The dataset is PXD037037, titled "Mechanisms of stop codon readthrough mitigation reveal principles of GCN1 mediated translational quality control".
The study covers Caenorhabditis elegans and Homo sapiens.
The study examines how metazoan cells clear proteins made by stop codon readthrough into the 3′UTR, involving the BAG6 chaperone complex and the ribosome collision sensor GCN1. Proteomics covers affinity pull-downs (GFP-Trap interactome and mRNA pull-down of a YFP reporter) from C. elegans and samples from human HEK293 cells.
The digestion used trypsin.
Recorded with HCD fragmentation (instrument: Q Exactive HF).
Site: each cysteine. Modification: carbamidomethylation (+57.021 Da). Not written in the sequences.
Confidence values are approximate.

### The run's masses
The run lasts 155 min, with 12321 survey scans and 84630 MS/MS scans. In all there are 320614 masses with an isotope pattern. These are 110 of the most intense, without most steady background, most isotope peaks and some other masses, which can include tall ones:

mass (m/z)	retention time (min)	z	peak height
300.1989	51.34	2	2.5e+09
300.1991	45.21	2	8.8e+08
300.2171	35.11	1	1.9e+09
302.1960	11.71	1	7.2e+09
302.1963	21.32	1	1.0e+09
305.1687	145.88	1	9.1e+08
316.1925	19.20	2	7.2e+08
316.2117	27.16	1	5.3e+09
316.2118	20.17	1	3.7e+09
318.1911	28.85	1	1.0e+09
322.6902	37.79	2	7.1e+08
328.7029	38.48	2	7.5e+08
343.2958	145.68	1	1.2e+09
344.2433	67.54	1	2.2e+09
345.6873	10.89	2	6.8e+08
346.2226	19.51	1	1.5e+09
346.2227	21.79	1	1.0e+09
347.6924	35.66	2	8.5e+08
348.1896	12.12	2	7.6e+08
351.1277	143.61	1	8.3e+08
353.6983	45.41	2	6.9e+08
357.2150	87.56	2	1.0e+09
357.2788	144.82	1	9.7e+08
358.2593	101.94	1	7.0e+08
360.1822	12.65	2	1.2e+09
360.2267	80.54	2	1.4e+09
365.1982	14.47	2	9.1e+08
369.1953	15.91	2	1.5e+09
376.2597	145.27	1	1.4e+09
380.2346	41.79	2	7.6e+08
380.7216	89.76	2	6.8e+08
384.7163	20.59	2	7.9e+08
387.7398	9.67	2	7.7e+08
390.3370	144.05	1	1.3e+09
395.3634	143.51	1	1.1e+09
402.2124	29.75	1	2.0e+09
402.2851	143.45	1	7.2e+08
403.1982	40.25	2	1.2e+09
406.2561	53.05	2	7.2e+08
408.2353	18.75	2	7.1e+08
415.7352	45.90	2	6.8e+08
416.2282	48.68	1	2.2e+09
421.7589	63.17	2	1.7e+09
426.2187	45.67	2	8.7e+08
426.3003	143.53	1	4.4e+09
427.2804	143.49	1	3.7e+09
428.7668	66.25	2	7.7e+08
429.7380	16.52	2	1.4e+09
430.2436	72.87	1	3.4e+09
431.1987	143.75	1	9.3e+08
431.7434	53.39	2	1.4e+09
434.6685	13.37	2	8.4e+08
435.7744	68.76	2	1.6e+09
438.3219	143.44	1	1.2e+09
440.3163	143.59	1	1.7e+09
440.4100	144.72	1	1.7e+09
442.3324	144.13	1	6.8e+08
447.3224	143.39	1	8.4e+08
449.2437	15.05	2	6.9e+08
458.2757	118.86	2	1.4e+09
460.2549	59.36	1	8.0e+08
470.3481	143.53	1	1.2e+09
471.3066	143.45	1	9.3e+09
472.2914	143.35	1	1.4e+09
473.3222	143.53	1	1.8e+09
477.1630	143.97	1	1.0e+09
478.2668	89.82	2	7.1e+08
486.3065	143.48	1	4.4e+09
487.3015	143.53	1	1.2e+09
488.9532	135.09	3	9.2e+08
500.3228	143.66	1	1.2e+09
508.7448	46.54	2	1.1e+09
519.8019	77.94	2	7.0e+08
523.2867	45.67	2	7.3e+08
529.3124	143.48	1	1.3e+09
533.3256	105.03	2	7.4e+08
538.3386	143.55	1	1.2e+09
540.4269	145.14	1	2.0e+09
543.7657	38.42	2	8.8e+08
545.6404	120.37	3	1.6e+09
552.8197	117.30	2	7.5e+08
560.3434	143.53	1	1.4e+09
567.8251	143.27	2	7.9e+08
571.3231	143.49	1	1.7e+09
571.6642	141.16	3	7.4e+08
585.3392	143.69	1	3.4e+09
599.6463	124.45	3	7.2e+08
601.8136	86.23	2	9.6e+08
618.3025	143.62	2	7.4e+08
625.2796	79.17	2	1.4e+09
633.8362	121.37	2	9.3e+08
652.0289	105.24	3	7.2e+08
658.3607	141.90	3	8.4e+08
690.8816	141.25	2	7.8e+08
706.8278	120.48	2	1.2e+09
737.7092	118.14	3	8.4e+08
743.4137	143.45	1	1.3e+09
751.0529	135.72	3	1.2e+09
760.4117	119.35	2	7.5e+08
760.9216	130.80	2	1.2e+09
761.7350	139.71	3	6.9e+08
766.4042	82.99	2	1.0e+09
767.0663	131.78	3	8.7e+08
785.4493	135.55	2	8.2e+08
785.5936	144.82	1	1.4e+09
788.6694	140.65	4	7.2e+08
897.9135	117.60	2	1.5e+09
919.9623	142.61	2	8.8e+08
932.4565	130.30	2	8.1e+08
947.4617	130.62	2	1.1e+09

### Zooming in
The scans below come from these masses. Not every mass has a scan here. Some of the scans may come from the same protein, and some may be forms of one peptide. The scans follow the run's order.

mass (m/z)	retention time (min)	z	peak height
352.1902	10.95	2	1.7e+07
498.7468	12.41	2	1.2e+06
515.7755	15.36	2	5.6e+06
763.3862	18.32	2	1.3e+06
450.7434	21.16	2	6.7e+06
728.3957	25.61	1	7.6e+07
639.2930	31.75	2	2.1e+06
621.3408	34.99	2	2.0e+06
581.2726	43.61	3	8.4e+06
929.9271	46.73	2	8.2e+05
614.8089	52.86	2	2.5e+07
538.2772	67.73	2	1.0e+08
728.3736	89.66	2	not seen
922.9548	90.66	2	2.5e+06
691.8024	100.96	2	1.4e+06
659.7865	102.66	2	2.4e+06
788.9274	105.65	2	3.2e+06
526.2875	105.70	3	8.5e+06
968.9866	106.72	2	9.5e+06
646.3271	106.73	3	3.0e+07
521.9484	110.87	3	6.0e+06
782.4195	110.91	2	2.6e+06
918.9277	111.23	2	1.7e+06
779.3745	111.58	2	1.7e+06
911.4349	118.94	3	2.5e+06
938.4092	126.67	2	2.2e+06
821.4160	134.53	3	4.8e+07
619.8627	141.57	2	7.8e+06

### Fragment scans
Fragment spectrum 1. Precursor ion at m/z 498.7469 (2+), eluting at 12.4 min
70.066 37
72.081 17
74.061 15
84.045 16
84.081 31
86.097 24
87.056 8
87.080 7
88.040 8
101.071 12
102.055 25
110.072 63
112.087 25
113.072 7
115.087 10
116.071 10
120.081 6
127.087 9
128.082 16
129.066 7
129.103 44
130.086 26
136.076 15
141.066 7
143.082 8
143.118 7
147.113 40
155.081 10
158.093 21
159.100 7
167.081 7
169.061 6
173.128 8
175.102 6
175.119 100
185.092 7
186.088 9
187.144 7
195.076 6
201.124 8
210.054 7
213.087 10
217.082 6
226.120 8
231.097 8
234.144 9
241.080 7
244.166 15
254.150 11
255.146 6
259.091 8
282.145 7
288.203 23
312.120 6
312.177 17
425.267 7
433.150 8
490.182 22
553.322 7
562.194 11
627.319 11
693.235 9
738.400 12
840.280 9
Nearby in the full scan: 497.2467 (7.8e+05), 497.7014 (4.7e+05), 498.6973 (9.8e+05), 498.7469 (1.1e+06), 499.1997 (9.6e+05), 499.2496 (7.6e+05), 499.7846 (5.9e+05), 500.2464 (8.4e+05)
Best candidate: EEANQLHR (prob. 0.80)
Source protein: SWI/SNF chromatin remodeling complex core catalytic subunit swsn-4 (swsn-4, G5EF53), if the peptide is right
Fragment ions: y1 = 175.119 | y2 = 312.177 | y3 = 425.267 | y4 = 553.322 | y6 = 738.400 | b2 = 259.091 | y1-NH3 = 158.093 | b2-H2O = 241.080 | b3-H2O = 312.120 | a1 = 102.055 | a2 = 231.097 | immonium E-H2O = 84.045 | immonium L/I = 86.097 | immonium N = 87.056 | immonium Q = 101.071 | immonium H = 110.072 | immonium R-NH3 = 112.087

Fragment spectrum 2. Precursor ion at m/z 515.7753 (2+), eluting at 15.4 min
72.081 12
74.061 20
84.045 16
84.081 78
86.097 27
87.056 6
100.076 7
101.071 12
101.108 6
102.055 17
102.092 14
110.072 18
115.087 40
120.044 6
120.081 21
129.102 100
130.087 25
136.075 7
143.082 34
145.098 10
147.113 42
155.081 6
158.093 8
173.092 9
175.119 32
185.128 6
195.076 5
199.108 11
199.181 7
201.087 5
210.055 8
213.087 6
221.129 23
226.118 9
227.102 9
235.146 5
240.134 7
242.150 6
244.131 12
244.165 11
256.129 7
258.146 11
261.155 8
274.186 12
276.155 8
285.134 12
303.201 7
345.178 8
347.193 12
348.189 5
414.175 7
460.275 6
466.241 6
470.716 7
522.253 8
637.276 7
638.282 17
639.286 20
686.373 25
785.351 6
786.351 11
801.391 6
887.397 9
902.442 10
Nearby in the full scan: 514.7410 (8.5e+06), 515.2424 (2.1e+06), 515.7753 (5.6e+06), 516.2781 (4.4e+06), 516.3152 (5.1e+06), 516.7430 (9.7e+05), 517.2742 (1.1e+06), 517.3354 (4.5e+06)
Best candidate: KTDPELAEK (prob. 0.99)
Source protein: SWI/SNF chromatin remodeling complex core catalytic subunit swsn-4 (swsn-4, G5EF53)
Fragment ions: y1 = 147.113 | y2 = 276.155 | y3 = 347.193 | y4 = 460.275 | y6 = 686.373 | y7 = 801.391 | y8 = 902.442 | b3 = 345.178 | y1-H2O = 129.102 | y1-NH3 = 130.087 | y2-H2O = 258.146 | a1 = 101.108 | immonium T = 74.061 | immonium E-H2O = 84.045 | immonium K-NH3 = 84.081 | immonium L/I = 86.097 | immonium E = 102.055

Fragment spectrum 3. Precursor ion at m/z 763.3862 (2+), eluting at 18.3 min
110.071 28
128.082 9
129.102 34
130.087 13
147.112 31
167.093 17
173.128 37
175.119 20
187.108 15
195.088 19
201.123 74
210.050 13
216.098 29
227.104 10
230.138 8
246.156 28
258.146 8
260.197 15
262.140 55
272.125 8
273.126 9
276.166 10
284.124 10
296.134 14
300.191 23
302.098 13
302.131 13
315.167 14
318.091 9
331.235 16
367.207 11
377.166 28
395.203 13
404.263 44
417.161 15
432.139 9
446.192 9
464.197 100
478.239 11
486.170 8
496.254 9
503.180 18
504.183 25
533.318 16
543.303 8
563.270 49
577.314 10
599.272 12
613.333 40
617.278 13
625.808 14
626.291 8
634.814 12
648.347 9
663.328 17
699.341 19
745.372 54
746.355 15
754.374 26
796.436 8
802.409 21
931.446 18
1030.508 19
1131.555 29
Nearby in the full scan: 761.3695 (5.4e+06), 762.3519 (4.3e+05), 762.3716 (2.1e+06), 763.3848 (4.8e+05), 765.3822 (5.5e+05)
Best candidate: TVGHTVEGPEDTRK (prob. 0.99)
Source protein: Probable phosphomannomutase (F52B11.2, Q9XUE6)
Fragment ions: y1 = 147.112 | y3 = 404.263 | y6 = 745.372 | y7 = 802.409 | y8 = 931.446 | y9 = 1030.508 | y10 = 1131.555 | y11(2+) = 634.814 | y12(2+) = 663.328 | b2 = 201.123 | b3 = 258.146 | b4 = 395.203 | b5 = 496.254 | y1-H2O = 129.102 | y1-NH3 = 130.087 | y11-H2O(2+) = 625.808 | y11-NH3(2+) = 626.291 | b5-H2O = 478.239 | b6-H2O = 577.314 | a2 = 173.128 | a4 = 367.207 | precursor-H2O(2+) = 754.374 | int(EGP) = 284.124 | int(GHT) = 296.134 | immonium H = 110.071

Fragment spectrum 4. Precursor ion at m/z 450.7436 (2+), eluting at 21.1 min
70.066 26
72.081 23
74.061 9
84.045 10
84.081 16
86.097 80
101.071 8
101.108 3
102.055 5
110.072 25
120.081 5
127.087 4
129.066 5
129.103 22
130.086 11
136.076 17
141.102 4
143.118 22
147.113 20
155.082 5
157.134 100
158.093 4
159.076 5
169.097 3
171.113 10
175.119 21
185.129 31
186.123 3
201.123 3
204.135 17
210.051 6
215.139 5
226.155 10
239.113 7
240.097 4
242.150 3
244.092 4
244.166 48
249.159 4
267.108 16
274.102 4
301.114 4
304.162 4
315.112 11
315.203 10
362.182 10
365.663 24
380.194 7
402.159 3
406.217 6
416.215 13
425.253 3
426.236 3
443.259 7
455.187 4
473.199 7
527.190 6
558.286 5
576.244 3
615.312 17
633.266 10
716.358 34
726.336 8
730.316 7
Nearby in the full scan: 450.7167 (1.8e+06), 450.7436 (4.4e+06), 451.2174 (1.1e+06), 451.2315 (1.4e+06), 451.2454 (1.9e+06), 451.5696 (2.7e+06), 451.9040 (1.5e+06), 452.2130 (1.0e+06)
Best candidate: ALTGDQAPK (prob. 0.99)
Source protein: SWI/SNF chromatin remodeling complex core catalytic subunit swsn-4 (swsn-4, G5EF53)
Fragment ions: y1 = 147.113 | y2 = 244.166 | y3 = 315.203 | y4 = 443.259 | y5 = 558.286 | y6 = 615.312 | y7 = 716.358 | b2 = 185.129 | y1-H2O = 129.103 | y1-NH3 = 130.086 | y2-H2O = 226.155 | y4-H2O = 425.253 | y4-NH3 = 426.236 | y8-H2O(2+) = 406.217 | a2 = 157.134 | int(AP-CO) = 141.102 | int(TG) = 159.076 | int(AP) = 169.097 | int(LT) = 215.139 | int(DQ) = 244.092 | int(TGD) = 274.102 | int(GDQ) = 301.114 | int(TGDQ) = 402.159 | immonium P = 70.066 | immonium T = 74.061 | immonium Q-NH3 = 84.045 | immonium K-NH3 = 84.081 | immonium L/I = 86.097 | immonium Q = 101.071 | immonium K = 101.108

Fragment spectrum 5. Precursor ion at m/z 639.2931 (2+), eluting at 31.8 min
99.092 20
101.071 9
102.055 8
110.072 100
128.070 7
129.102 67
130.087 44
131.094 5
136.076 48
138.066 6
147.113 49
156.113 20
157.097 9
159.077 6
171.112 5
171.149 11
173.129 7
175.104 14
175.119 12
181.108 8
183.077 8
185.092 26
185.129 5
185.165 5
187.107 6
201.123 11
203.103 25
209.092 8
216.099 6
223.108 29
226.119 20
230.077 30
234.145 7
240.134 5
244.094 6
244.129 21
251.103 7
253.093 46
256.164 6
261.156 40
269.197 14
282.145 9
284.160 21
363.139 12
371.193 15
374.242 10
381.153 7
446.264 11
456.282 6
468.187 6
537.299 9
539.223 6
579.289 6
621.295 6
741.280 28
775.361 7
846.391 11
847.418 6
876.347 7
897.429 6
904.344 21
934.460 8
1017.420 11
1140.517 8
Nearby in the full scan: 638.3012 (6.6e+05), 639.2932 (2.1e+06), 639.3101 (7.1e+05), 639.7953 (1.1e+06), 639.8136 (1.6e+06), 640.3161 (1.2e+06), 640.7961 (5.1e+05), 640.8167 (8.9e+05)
Best candidate: HDQSASDYLNK (prob. 0.99)
Source protein: RBR-type E3 ubiquitin transferase (ari-1.3, O01963)
Fragment ions: y1 = 147.113 | y2 = 261.156 | y3 = 374.242 | y4 = 537.299 | y8 = 897.429 | y10 = 1140.517 | b2 = 253.093 | b3 = 381.153 | b4 = 468.187 | b5 = 539.223 | b7 = 741.280 | b8 = 904.344 | b9 = 1017.420 | y1-H2O = 129.102 | y1-NH3 = 130.087 | y2-NH3 = 244.129 | b3-H2O = 363.139 | a8 = 876.347 | int(SA) = 159.077 | int(QS) = 216.099 | int(DQ) = 244.094 | immonium Q = 101.071 | immonium H = 110.072 | immonium Y = 136.076

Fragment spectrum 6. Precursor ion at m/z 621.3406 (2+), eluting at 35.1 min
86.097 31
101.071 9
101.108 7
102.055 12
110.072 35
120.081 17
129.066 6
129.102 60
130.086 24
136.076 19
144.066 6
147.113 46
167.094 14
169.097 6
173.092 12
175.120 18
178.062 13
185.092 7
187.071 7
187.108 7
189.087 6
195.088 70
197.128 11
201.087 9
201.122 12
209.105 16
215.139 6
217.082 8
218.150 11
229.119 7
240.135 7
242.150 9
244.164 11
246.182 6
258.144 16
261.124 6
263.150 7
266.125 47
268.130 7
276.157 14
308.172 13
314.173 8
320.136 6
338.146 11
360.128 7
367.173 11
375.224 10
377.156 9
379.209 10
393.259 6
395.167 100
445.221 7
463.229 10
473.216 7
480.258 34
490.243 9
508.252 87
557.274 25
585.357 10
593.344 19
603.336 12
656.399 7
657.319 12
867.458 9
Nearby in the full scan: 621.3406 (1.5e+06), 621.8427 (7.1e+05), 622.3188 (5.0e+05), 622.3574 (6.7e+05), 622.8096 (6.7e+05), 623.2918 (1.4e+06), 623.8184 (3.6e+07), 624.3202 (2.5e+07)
Best candidate: KAEDAAAPIVEK (prob. 0.90)
Source protein: Yolk receptor RME-2 (Q9U4E4)
Fragment ions: y1 = 147.113 | y2 = 276.157 | y3 = 375.224 | y5 = 585.357 | y6 = 656.399 | b7 = 657.319 | b9 = 867.458 | y1-H2O = 129.102 | y1-NH3 = 130.086 | y2-H2O = 258.144 | a1 = 101.108 | immonium L/I = 86.097 | immonium E = 102.055

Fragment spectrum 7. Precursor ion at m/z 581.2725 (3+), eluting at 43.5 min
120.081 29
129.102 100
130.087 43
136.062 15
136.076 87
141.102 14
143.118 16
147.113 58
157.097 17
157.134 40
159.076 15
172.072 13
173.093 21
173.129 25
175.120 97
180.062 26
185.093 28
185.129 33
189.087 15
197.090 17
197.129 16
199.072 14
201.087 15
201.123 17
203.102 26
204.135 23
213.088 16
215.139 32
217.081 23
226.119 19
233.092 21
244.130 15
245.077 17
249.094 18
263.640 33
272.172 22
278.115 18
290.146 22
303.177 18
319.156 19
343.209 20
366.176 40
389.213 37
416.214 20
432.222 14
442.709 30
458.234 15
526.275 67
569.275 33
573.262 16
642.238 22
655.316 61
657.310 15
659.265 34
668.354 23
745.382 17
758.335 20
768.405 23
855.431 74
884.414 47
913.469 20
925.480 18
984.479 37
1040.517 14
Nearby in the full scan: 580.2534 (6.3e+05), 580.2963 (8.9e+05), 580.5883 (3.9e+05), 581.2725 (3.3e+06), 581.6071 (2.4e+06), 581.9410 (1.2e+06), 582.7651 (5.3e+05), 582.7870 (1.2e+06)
Best candidate: KDEDGNVESIEHVDR (prob. 0.99)
Source protein: Endonuclease/exonuclease/phosphatase family protein (C01B10.3, Q17543)
Fragment ions: y1 = 175.120 | y2 = 290.146 | y3 = 389.213 | y4 = 526.275 | y4(2+) = 263.640 | y5 = 655.316 | y6 = 768.405 | y7 = 855.431 | y8 = 984.479 | b2 = 244.130 | b6 = 659.265 | b7 = 758.335 | y5-H2O(2+) = 319.156 | b2-H2O = 226.119 | b6-NH3 = 642.238 | int(EHV) = 366.176

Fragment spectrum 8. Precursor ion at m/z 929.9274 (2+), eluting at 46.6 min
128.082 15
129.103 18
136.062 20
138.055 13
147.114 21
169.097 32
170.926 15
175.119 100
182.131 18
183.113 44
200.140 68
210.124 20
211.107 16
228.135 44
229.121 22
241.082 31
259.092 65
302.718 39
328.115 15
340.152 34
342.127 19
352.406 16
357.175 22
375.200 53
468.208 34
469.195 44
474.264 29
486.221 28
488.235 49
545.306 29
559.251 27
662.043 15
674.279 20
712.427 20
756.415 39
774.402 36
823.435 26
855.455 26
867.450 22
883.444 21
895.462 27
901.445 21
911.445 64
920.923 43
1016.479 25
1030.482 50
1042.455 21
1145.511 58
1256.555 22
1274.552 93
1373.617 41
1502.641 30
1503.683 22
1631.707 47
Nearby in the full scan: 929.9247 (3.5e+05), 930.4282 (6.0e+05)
Best candidate: QVEEVEDENNQAVAER (prob. 0.99)
Source protein: SWI/SNF chromatin remodeling complex core catalytic subunit swsn-4 (swsn-4, G5EF53)
Fragment ions: y1 = 175.119 | y3 = 375.200 | y4 = 474.264 | y5 = 545.306 | y8 = 901.445 | y9 = 1030.482 | y10 = 1145.511 | y11 = 1274.552 | y12 = 1373.617 | y14 = 1631.707 | b2 = 228.135 | b3 = 357.175 | b4 = 486.221 | y8-H2O = 883.444 | y11-H2O = 1256.555 | b2-H2O = 210.124 | b2-NH3 = 211.107 | b3-NH3 = 340.152 | b4-H2O = 468.208 | b4-NH3 = 469.195 | a2 = 200.140 | precursor-H2O(2+) = 920.923 | int(EE-H2O) = 241.082 | int(EE) = 259.092

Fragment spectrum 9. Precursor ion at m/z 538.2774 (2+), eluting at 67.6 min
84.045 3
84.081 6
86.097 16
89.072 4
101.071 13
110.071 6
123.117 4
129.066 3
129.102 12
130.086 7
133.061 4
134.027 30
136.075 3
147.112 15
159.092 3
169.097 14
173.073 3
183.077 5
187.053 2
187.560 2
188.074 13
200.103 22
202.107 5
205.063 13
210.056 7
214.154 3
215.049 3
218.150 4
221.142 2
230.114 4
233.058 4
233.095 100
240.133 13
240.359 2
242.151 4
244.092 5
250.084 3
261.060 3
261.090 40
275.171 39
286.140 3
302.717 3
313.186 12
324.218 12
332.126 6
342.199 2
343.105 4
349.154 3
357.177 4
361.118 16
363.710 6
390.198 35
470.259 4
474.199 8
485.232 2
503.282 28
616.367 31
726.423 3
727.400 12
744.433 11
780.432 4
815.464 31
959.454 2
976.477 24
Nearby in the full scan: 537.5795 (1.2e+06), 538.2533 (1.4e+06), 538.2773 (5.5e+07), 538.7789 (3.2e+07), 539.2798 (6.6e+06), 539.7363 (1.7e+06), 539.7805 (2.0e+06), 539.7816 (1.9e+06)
Best candidate: [Acetyl]-M[Oxidation]AAQIDGLAK (prob. 0.25); alternatively [Acetyl]-M[Oxidation]AAIQDGLAK (prob. 0.25)
Fragment ions for the leading candidate: y1 = 147.112 | y2 = 218.150 | y5 = 503.282 | y6 = 616.367 | y7 = 744.433 | y8 = 815.464 | b2 = 261.090 | b3 = 332.126 | y1-H2O = 129.102 | y1-NH3 = 130.086 | y7-NH3 = 727.400 | y7-H2O(2+) = 363.710 | a2 = 233.095 | int(AQ) = 200.103 | int(QI-CO) = 214.154 | int(QI) = 242.151 | int(IDG) = 286.140 | int(AQI) = 313.186 | int(QID) = 357.177 | immonium Q-NH3 = 84.045 | immonium K-NH3 = 84.081 | immonium L/I = 86.097 | immonium Q = 101.071

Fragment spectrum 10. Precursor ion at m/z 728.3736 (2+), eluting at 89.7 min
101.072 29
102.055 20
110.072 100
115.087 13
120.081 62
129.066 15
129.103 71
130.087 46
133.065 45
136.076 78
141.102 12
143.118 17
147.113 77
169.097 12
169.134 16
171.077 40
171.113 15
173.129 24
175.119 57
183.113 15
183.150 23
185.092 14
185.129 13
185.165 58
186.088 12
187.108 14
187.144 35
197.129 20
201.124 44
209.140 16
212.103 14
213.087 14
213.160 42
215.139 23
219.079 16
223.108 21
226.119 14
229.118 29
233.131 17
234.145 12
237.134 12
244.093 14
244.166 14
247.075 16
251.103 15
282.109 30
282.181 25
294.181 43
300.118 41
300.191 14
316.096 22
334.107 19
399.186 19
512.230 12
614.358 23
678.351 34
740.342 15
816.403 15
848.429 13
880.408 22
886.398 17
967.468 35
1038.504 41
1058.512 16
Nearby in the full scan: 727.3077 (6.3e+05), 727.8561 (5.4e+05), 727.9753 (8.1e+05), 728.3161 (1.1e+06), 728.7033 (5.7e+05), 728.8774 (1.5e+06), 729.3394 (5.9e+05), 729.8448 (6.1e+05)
Best candidate: VLSYISDPTM[Oxidation]VSK (prob. 0.99)
Source protein: RBR-type E3 ubiquitin transferase (ari-1.3, O01963)
Fragment ions: y1 = 147.113 | y2 = 234.145 | y6 = 678.351 | y8 = 880.408 | b2 = 213.160 | b3 = 300.191 | y1-H2O = 129.103 | y1-NH3 = 130.087 | b3-H2O = 282.181 | a2 = 185.165 | int(SDP-H2O) = 282.109 | int(SDP) = 300.118 | immonium Y = 136.076

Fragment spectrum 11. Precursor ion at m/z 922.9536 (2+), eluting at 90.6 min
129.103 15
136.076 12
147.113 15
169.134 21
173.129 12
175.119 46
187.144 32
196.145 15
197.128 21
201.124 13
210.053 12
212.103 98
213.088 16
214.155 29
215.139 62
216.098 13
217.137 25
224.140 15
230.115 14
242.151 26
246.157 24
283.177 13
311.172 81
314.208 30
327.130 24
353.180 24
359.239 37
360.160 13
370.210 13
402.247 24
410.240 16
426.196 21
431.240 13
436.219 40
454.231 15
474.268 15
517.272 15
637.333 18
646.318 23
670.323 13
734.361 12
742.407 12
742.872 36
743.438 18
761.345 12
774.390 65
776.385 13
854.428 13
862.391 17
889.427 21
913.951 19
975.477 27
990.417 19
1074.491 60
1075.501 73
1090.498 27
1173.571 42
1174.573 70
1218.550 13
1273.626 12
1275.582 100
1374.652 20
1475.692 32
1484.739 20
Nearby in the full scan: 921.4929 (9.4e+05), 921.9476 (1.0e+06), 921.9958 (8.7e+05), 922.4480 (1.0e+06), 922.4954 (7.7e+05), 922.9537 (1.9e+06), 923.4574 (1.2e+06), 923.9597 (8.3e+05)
Best candidate: QLQTVGQDLTDEDINR (prob. 0.99)
Source protein: Putative syntaxin-2 (syx-2, Q20574)
Fragment ions: y1 = 175.119 | y3 = 402.247 | y4 = 517.272 | y5 = 646.318 | y6 = 761.345 | y7 = 862.391 | y8 = 975.477 | y9 = 1090.498 | y10 = 1218.550 | y11 = 1275.582 | y12 = 1374.652 | y13 = 1475.692 | b2 = 242.151 | b3 = 370.210 | b2-H2O = 224.140 | b3-NH3 = 353.180 | b4-NH3 = 454.231 | a2 = 214.155 | precursor-H2O(2+) = 913.951

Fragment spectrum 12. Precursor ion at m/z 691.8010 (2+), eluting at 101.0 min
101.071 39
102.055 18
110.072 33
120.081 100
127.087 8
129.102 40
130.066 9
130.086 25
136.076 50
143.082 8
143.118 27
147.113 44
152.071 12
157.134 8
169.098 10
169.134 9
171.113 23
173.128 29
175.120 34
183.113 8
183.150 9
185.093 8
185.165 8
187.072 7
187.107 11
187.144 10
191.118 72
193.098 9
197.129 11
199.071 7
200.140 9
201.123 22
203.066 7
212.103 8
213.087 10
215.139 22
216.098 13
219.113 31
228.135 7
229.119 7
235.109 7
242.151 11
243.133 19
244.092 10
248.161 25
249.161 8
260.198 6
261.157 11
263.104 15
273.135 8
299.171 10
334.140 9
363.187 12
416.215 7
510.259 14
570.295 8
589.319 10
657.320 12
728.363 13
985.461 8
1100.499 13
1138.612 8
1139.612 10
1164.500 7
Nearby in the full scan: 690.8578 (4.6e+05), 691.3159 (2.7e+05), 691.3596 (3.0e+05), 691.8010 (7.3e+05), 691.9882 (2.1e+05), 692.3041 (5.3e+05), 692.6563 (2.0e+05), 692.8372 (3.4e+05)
Best candidate: AFDSSM[Oxidation]AFFDTK (prob. 0.99)
Source protein: Endonuclease/exonuclease/phosphatase family protein (C01B10.3, Q17543)
Fragment ions: y1 = 147.113 | y2 = 248.161 | y3 = 363.187 | y4 = 510.259 | y5 = 657.320 | y6 = 728.363 | b2 = 219.113 | b3 = 334.140 | y1-H2O = 129.102 | y1-NH3 = 130.086 | y9-CH4SO = 985.461 | a2 = 191.118 | immonium F = 120.081

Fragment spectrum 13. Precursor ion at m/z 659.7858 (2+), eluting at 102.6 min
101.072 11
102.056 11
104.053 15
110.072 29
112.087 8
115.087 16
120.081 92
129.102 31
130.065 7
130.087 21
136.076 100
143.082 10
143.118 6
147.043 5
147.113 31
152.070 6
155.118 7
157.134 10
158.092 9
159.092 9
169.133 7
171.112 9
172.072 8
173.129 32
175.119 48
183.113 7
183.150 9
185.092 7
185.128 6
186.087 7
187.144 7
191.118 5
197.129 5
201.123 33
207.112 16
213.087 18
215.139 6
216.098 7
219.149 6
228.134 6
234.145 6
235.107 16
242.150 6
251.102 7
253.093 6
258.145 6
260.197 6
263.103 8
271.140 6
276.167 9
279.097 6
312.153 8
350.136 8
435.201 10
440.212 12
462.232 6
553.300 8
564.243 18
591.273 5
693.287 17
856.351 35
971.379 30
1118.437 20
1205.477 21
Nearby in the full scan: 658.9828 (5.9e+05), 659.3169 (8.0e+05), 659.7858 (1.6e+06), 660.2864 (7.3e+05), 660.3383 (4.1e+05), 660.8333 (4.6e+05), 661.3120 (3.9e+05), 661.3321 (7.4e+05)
Best candidate: LSFDYEEMER (prob. 0.99)
Source protein: SWI/SNF chromatin remodeling complex core catalytic subunit swsn-4 (swsn-4, G5EF53)
Fragment ions: y1 = 175.119 | y3 = 435.201 | y4 = 564.243 | y5 = 693.287 | y6 = 856.351 | y7 = 971.379 | y8 = 1118.437 | y9 = 1205.477 | b2 = 201.123 | y1-NH3 = 158.092 | b2-H2O = 183.113 | a2 = 173.129 | int(SF-CO) = 207.112 | int(SF) = 235.107 | int(DY-CO) = 251.102 | int(FD) = 263.103 | int(DY) = 279.097 | int(SFD) = 350.136 | immonium E = 102.056 | immonium M = 104.053 | immonium R-NH3 = 112.087 | immonium F = 120.081 | immonium Y = 136.076

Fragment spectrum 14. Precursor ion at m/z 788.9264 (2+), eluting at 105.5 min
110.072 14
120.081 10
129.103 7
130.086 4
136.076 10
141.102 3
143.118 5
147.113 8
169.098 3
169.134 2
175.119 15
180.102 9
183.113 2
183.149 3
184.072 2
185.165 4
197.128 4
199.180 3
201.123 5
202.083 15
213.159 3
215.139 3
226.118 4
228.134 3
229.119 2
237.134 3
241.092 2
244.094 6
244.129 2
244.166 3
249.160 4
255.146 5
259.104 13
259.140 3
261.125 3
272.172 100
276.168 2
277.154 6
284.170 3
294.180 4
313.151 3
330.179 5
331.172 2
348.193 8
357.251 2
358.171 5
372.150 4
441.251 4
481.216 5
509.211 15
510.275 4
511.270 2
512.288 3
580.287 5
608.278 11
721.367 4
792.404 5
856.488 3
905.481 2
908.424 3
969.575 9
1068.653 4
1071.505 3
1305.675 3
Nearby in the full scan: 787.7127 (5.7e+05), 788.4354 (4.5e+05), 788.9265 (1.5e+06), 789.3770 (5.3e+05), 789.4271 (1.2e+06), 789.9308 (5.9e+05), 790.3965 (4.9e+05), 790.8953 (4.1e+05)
Best candidate: DQQHVLALTIADPR (prob. 0.99)
Source protein: Putative syntaxin-2 (syx-2, Q20574)
Fragment ions: y1 = 175.119 | y2 = 272.172 | y8 = 856.488 | y9 = 969.575 | y10 = 1068.653 | b2 = 244.094 | b3 = 372.150 | b4 = 509.211 | b5 = 608.278 | b6 = 721.367 | b7 = 792.404 | b8 = 905.481 | b12 = 1305.675 | y2-NH3 = 255.146 | a4 = 481.216 | a5 = 580.287 | int(VL-CO) = 185.165 | int(LT-H2O) = 197.128 | int(VL) = 213.159 | int(LT) = 215.139 | int(HV) = 237.134 | immonium H = 110.072

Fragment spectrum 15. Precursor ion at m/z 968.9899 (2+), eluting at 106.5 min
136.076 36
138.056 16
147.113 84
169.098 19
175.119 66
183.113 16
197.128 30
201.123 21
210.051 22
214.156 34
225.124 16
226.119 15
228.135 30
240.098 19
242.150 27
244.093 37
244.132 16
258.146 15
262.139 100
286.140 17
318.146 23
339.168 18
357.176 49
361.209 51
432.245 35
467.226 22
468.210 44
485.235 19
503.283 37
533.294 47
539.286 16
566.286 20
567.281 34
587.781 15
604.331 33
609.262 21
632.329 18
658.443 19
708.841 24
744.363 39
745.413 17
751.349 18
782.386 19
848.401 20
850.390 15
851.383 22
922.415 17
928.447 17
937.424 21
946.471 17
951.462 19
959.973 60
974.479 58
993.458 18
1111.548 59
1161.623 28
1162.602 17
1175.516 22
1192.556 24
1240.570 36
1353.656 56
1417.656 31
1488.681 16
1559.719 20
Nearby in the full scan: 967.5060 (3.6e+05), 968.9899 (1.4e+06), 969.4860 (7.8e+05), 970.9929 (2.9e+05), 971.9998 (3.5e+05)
Best candidate: QLDQVLEHGGDIEAAVDK (prob. 0.99)
Source protein: Saposin B-type domain-containing protein (spp-15, Q9BIC4)
Fragment ions: y1 = 147.113 | y2 = 262.139 | y3 = 361.209 | y4 = 432.245 | y5 = 503.283 | y6 = 632.329 | y7 = 745.413 | y10 = 974.479 | y11 = 1111.548 | y12 = 1240.570 | y13 = 1353.656 | y16(2+) = 848.401 | b2 = 242.150 | b3 = 357.176 | b4 = 485.235 | b11 = 1192.556 | y2-H2O = 244.132 | y15-NH3(2+) = 782.386 | b2-NH3 = 225.124 | b3-H2O = 339.168 | b4-H2O = 467.226 | b4-NH3 = 468.210 | b5-H2O = 566.286 | b5-NH3 = 567.281 | b8-NH3 = 946.471 | b11-H2O(2+) = 587.781 | b13-NH3 = 1417.656 | b13-H2O(2+) = 708.841 | b14-NH3 = 1488.681 | b14-H2O(2+) = 744.363 | b15-NH3 = 1559.719 | a2 = 214.156 | precursor-H2O(2+) = 959.973 | int(QV) = 228.135 | int(DQ) = 244.093 | int(GDI) = 286.140

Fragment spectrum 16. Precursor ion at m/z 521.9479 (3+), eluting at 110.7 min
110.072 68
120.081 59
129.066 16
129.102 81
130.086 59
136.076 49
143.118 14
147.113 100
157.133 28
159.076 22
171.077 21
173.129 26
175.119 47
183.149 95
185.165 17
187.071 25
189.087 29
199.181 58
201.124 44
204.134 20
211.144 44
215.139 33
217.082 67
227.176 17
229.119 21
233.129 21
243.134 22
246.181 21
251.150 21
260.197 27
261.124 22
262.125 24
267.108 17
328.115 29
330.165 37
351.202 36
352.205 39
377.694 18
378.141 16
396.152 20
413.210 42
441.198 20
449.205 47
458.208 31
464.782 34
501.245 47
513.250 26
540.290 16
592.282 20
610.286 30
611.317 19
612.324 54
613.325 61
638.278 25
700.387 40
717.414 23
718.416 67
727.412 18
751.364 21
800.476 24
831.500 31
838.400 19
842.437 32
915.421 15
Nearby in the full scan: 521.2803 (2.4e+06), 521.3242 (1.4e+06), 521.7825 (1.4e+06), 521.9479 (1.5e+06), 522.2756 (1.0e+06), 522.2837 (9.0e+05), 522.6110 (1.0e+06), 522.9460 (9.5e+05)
Best candidate: LLEEHEIPDDILK (prob. 0.99)
Source protein: SWI/SNF chromatin remodeling complex core catalytic subunit swsn-4 (swsn-4, G5EF53)
Fragment ions: y1 = 147.113 | y2 = 260.197 | y6 = 700.387 | y9(2+) = 540.290 | b2 = 227.176 | b6 = 751.364 | y1-H2O = 129.102 | y1-NH3 = 130.086 | a2 = 199.181 | immonium H = 110.072
Another precursor seems to contribute: HLTNSGIDLLYYR [z=3] - y1 = 175.119 | b2 = 251.150 | y3 = 501.245 | y5 = 727.412 | b8 = 838.400 | y6 = 842.437

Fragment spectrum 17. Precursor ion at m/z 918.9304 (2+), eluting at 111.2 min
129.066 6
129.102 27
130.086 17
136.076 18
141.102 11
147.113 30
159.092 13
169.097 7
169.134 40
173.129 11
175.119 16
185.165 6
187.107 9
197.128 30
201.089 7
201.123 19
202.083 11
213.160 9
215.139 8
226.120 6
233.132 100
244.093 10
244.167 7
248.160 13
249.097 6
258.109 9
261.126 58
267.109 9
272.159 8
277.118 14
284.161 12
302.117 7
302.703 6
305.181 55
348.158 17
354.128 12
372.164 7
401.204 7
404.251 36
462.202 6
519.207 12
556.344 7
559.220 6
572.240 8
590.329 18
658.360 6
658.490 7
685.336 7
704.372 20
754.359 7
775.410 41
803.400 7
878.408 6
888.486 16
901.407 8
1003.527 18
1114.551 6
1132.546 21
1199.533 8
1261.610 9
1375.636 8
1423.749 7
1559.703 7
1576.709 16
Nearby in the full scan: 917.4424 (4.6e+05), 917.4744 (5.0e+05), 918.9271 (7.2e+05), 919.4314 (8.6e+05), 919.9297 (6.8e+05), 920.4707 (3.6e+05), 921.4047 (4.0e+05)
Best candidate: M[Oxidation]LSNNEEDIANWVGTK (prob. 0.99)
Source protein: Papain family cysteine protease (CELE_R09F10.1, Q23030)
Fragment ions: y1 = 147.113 | y2 = 248.160 | y3 = 305.181 | y4 = 404.251 | y5 = 590.329 | y6 = 704.372 | y7 = 775.410 | y8 = 888.486 | y9 = 1003.527 | y11 = 1261.610 | y12 = 1375.636 | y14 = 1576.709 | b2 = 261.126 | b3 = 348.158 | b4 = 462.202 | y1-H2O = 129.102 | y1-NH3 = 130.086 | y10-H2O = 1114.551 | y14-NH3 = 1559.703 | b2-CH4SO = 197.128 | b3-CH4SO = 284.161 | b5-NH3 = 559.220 | a2 = 233.132 | int(LS-CO) = 173.129 | int(LS) = 201.123 | int(SN) = 202.083 | int(NE) = 244.093 | int(ANW) = 372.164 | immonium W = 159.092

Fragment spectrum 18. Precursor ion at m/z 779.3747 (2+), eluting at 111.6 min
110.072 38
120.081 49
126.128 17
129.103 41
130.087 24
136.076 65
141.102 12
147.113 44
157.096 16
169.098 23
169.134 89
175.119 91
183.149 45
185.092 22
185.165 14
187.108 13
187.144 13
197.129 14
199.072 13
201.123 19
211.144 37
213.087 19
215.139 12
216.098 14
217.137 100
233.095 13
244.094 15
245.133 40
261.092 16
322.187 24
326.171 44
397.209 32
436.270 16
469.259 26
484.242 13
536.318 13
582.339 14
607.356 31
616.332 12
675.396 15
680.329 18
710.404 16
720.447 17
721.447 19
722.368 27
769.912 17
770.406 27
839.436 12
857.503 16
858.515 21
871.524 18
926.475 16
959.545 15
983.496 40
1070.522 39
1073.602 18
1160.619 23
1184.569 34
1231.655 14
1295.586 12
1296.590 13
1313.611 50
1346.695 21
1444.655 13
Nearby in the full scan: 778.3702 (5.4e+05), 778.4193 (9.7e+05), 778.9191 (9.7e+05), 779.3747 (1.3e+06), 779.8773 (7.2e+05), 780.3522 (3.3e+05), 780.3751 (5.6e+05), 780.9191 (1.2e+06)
Best candidate: IMENSGSEQLFFR (prob. 0.99)
Source protein: Putative syntaxin-2 (syx-2, Q20574)
Fragment ions: y1 = 175.119 | y2 = 322.187 | y3 = 469.259 | y4 = 582.339 | y5 = 710.404 | y6 = 839.436 | y7 = 926.475 | y8 = 983.496 | y9 = 1070.522 | y10 = 1184.569 | y11 = 1313.611 | y12 = 1444.655 | b2 = 245.133 | y11-NH3 = 1296.590 | a2 = 217.137 | immonium F = 120.081

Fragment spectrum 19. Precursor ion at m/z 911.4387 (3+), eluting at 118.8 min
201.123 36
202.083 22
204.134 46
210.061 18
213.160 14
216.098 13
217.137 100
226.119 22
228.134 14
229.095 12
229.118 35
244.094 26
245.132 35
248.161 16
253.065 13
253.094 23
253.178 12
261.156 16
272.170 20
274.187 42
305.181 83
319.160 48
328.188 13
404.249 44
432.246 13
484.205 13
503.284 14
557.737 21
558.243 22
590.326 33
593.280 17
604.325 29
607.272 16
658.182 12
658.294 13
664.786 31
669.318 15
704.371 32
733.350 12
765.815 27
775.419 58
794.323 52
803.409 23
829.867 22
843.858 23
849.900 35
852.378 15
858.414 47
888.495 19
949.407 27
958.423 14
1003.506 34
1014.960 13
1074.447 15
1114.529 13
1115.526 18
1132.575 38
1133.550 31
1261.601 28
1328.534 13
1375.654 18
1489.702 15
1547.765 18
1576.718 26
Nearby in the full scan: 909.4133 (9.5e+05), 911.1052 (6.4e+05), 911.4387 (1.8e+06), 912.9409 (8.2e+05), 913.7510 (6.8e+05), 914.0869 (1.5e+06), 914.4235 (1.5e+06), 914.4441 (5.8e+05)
Best candidate: VFIDDFRM[Oxidation]LSNNEEDIANWVGTK picked at isotope +3 (prob. 0.98)
Source protein: Papain family cysteine protease (CELE_R09F10.1, Q23030)
Fragment ions: y2 = 248.161 | y3 = 305.181 | y4 = 404.249 | y5 = 590.326 | y6 = 704.371 | y7 = 775.419 | y8 = 888.495 | y9 = 1003.506 | y10 = 1132.575 | y11 = 1261.601 | y12 = 1375.654 | y13 = 1489.702 | y14 = 1576.718 | y10-NH3 = 1115.526 | b11-NH3(2+) = 669.318

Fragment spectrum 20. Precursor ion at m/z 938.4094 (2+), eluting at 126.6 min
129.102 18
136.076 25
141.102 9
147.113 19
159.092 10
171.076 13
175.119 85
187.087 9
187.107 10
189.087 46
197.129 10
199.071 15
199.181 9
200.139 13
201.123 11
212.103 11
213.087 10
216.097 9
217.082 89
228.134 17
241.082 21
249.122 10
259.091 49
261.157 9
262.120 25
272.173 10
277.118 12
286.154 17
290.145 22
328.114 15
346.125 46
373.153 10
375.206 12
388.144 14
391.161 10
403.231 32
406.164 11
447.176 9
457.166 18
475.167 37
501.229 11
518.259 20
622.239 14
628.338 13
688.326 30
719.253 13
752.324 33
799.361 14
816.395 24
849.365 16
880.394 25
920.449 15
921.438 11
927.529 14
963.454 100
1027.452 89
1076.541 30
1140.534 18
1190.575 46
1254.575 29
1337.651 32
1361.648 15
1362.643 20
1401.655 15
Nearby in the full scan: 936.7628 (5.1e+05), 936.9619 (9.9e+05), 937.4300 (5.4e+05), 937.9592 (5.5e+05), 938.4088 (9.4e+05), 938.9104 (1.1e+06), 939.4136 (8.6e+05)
Best candidate: SEEEFNIFQSM[Oxidation]DIDR (prob. 0.99)
Source protein: SWI/SNF chromatin remodeling complex core catalytic subunit swsn-4 (swsn-4, G5EF53)
Fragment ions: y1 = 175.119 | y2 = 290.145 | y3 = 403.231 | y4 = 518.259 | y6 = 752.324 | y7 = 880.394 | y8 = 1027.452 | y9 = 1140.534 | y10 = 1254.575 | y11 = 1401.655 | b2 = 217.082 | b3 = 346.125 | b4 = 475.167 | b5 = 622.239 | b7 = 849.365 | y4-NH3 = 501.229 | y6-CH4SO = 688.326 | y8-CH4SO = 963.454 | y9-CH4SO = 1076.541 | y10-CH4SO = 1190.575 | y11-CH4SO = 1337.651 | b2-H2O = 199.071 | b3-H2O = 328.114 | b6-NH3 = 719.253 | a2 = 189.087 | a4 = 447.176 | int(NI-CO) = 200.139 | int(QS) = 216.097 | int(NI) = 228.134 | int(EE-H2O) = 241.082 | int(EF-CO) = 249.122 | int(EE) = 259.091 | int(FN) = 262.120 | int(EF) = 277.118 | int(EFN-H2O) = 373.153 | int(FNI) = 375.206 | int(EFN) = 391.161 | int(EEF) = 406.164

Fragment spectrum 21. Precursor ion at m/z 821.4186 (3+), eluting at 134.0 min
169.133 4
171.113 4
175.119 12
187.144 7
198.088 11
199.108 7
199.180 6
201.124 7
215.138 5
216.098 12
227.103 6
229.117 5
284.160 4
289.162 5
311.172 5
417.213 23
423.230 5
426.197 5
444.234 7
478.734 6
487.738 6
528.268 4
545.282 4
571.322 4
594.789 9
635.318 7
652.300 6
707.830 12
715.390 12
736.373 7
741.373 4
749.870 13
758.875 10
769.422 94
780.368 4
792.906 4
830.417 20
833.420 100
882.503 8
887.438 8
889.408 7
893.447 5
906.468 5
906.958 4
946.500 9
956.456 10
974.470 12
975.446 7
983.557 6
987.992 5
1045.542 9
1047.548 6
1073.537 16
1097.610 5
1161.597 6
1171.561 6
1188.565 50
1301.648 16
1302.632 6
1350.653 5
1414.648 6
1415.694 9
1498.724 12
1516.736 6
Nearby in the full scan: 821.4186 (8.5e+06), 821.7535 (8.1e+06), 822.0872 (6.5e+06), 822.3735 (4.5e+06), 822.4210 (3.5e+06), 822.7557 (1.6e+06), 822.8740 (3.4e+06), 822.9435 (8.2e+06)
Best candidate: no confident match

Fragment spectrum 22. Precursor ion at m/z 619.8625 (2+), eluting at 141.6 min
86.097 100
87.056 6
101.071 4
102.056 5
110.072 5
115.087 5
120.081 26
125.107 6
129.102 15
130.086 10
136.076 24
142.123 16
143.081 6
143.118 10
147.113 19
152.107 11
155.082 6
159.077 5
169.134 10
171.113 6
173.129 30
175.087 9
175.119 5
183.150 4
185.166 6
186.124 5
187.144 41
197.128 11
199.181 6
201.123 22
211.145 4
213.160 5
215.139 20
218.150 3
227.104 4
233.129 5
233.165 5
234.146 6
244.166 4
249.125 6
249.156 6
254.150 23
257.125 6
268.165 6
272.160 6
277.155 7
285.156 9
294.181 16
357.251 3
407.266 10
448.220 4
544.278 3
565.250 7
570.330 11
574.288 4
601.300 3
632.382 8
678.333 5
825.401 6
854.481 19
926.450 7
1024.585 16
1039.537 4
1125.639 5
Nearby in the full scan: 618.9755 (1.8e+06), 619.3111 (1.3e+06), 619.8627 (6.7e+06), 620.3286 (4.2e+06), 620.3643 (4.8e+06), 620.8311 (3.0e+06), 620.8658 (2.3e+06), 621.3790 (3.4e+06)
Best candidate: LTGLGNLYLFK (prob. 0.99)
Source protein: Endonuclease/exonuclease/phosphatase family protein (C01B10.3, Q17543)
Fragment ions: y1 = 147.113 | y2 = 294.181 | y3 = 407.266 | y4 = 570.330 | y7 = 854.481 | y9 = 1024.585 | y10 = 1125.639 | b2 = 215.139 | b3 = 272.160 | y1-H2O = 129.102 | y1-NH3 = 130.086 | y2-NH3 = 277.155 | b2-H2O = 197.128 | b3-H2O = 254.150 | a2 = 187.144 | a3 = 244.166 | int(GL-CO) = 143.118 | int(TG) = 159.077 | int(GL) = 171.113 | int(LGN) = 285.156 | int(GNLY) = 448.220 | immonium L/I = 86.097 | immonium N = 87.056 | immonium F = 120.081 | immonium Y = 136.076

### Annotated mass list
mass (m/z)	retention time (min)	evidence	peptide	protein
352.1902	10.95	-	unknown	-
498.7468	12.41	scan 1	EEANQLHR (uncertain)	swsn-4, if the peptide is right
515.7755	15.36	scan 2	KTDPELAEK	swsn-4
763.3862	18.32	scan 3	TVGHTVEGPEDTRK	F52B11.2
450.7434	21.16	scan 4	ALTGDQAPK	swsn-4
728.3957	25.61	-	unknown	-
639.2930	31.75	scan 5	HDQSASDYLNK	ari-1.3
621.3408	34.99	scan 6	KAEDAAAPIVEK	Yolk receptor RME-2 (Q9U4E4)
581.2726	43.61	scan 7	KDEDGNVESIEHVDR	C01B10.3
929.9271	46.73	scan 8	QVEEVEDENNQAVAER	swsn-4
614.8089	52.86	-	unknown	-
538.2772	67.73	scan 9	[Acetyl]-M[Oxidation]AAQIDGLAK (only a guess)	-
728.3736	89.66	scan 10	VLSYISDPTM[Oxidation]VSK	ari-1.3
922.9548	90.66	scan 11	QLQTVGQDLTDEDINR	syx-2
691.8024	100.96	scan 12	AFDSSM[Oxidation]AFFDTK	C01B10.3
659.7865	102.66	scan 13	LSFDYEEMER	swsn-4
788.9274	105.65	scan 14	DQQHVLALTIADPR	syx-2
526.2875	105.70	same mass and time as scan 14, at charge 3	DQQHVLALTIADPR	syx-2
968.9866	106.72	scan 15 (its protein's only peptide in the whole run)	QLDQVLEHGGDIEAAVDK	spp-15 (rests on one peptide)
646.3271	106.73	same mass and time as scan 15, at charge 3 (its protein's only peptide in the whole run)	QLDQVLEHGGDIEAAVDK	spp-15 (rests on one peptide)
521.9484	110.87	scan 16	LLEEHEIPDDILK	swsn-4
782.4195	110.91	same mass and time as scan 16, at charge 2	LLEEHEIPDDILK	swsn-4
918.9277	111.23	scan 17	M[Oxidation]LSNNEEDIANWVGTK	Papain family cysteine protease (Q23030)
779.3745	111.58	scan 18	IMENSGSEQLFFR	syx-2
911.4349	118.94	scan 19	VFIDDFRM[Oxidation]LSNNEEDIANWVGTK picked at isotope +3	Papain family cysteine protease (Q23030)
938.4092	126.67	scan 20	SEEEFNIFQSM[Oxidation]DIDR	swsn-4
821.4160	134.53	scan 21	unknown	-
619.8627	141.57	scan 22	LTGLGNLYLFK	C01B10.3

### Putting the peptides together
- Scans 2, 4, 8, 13, 16 and 20: 6 peptides of SWI/SNF chromatin remodeling complex core catalytic subunit swsn-4 (swsn-4, G5EF53). These scans cover residues 419-427, 1046-1060, 1074-1096, 1133-1148 and 1177-1185 of its 1474 residues. Scan 1 may belong here too.
- Scans 5 and 10: 2 peptides of RBR-type E3 ubiquitin transferase (ari-1.3, O01963). These scans cover residues 33-43 and 181-193 of its 491 residues.
- Scans 7, 12 and 22: 3 peptides of Endonuclease/exonuclease/phosphatase family protein (C01B10.3, Q17543). These scans cover residues 76-98 and 260-274 of its 402 residues.
- Scans 11, 14 and 18: 3 peptides of Putative syntaxin-2 (syx-2, Q20574). These scans cover residues 57-70 and 152-180 of its 299 residues.
- Scans 17 and 19: 2 peptides of Papain family cysteine protease (CELE_R09F10.1, Q23030). These scans cover residues 272-294 of its 383 residues.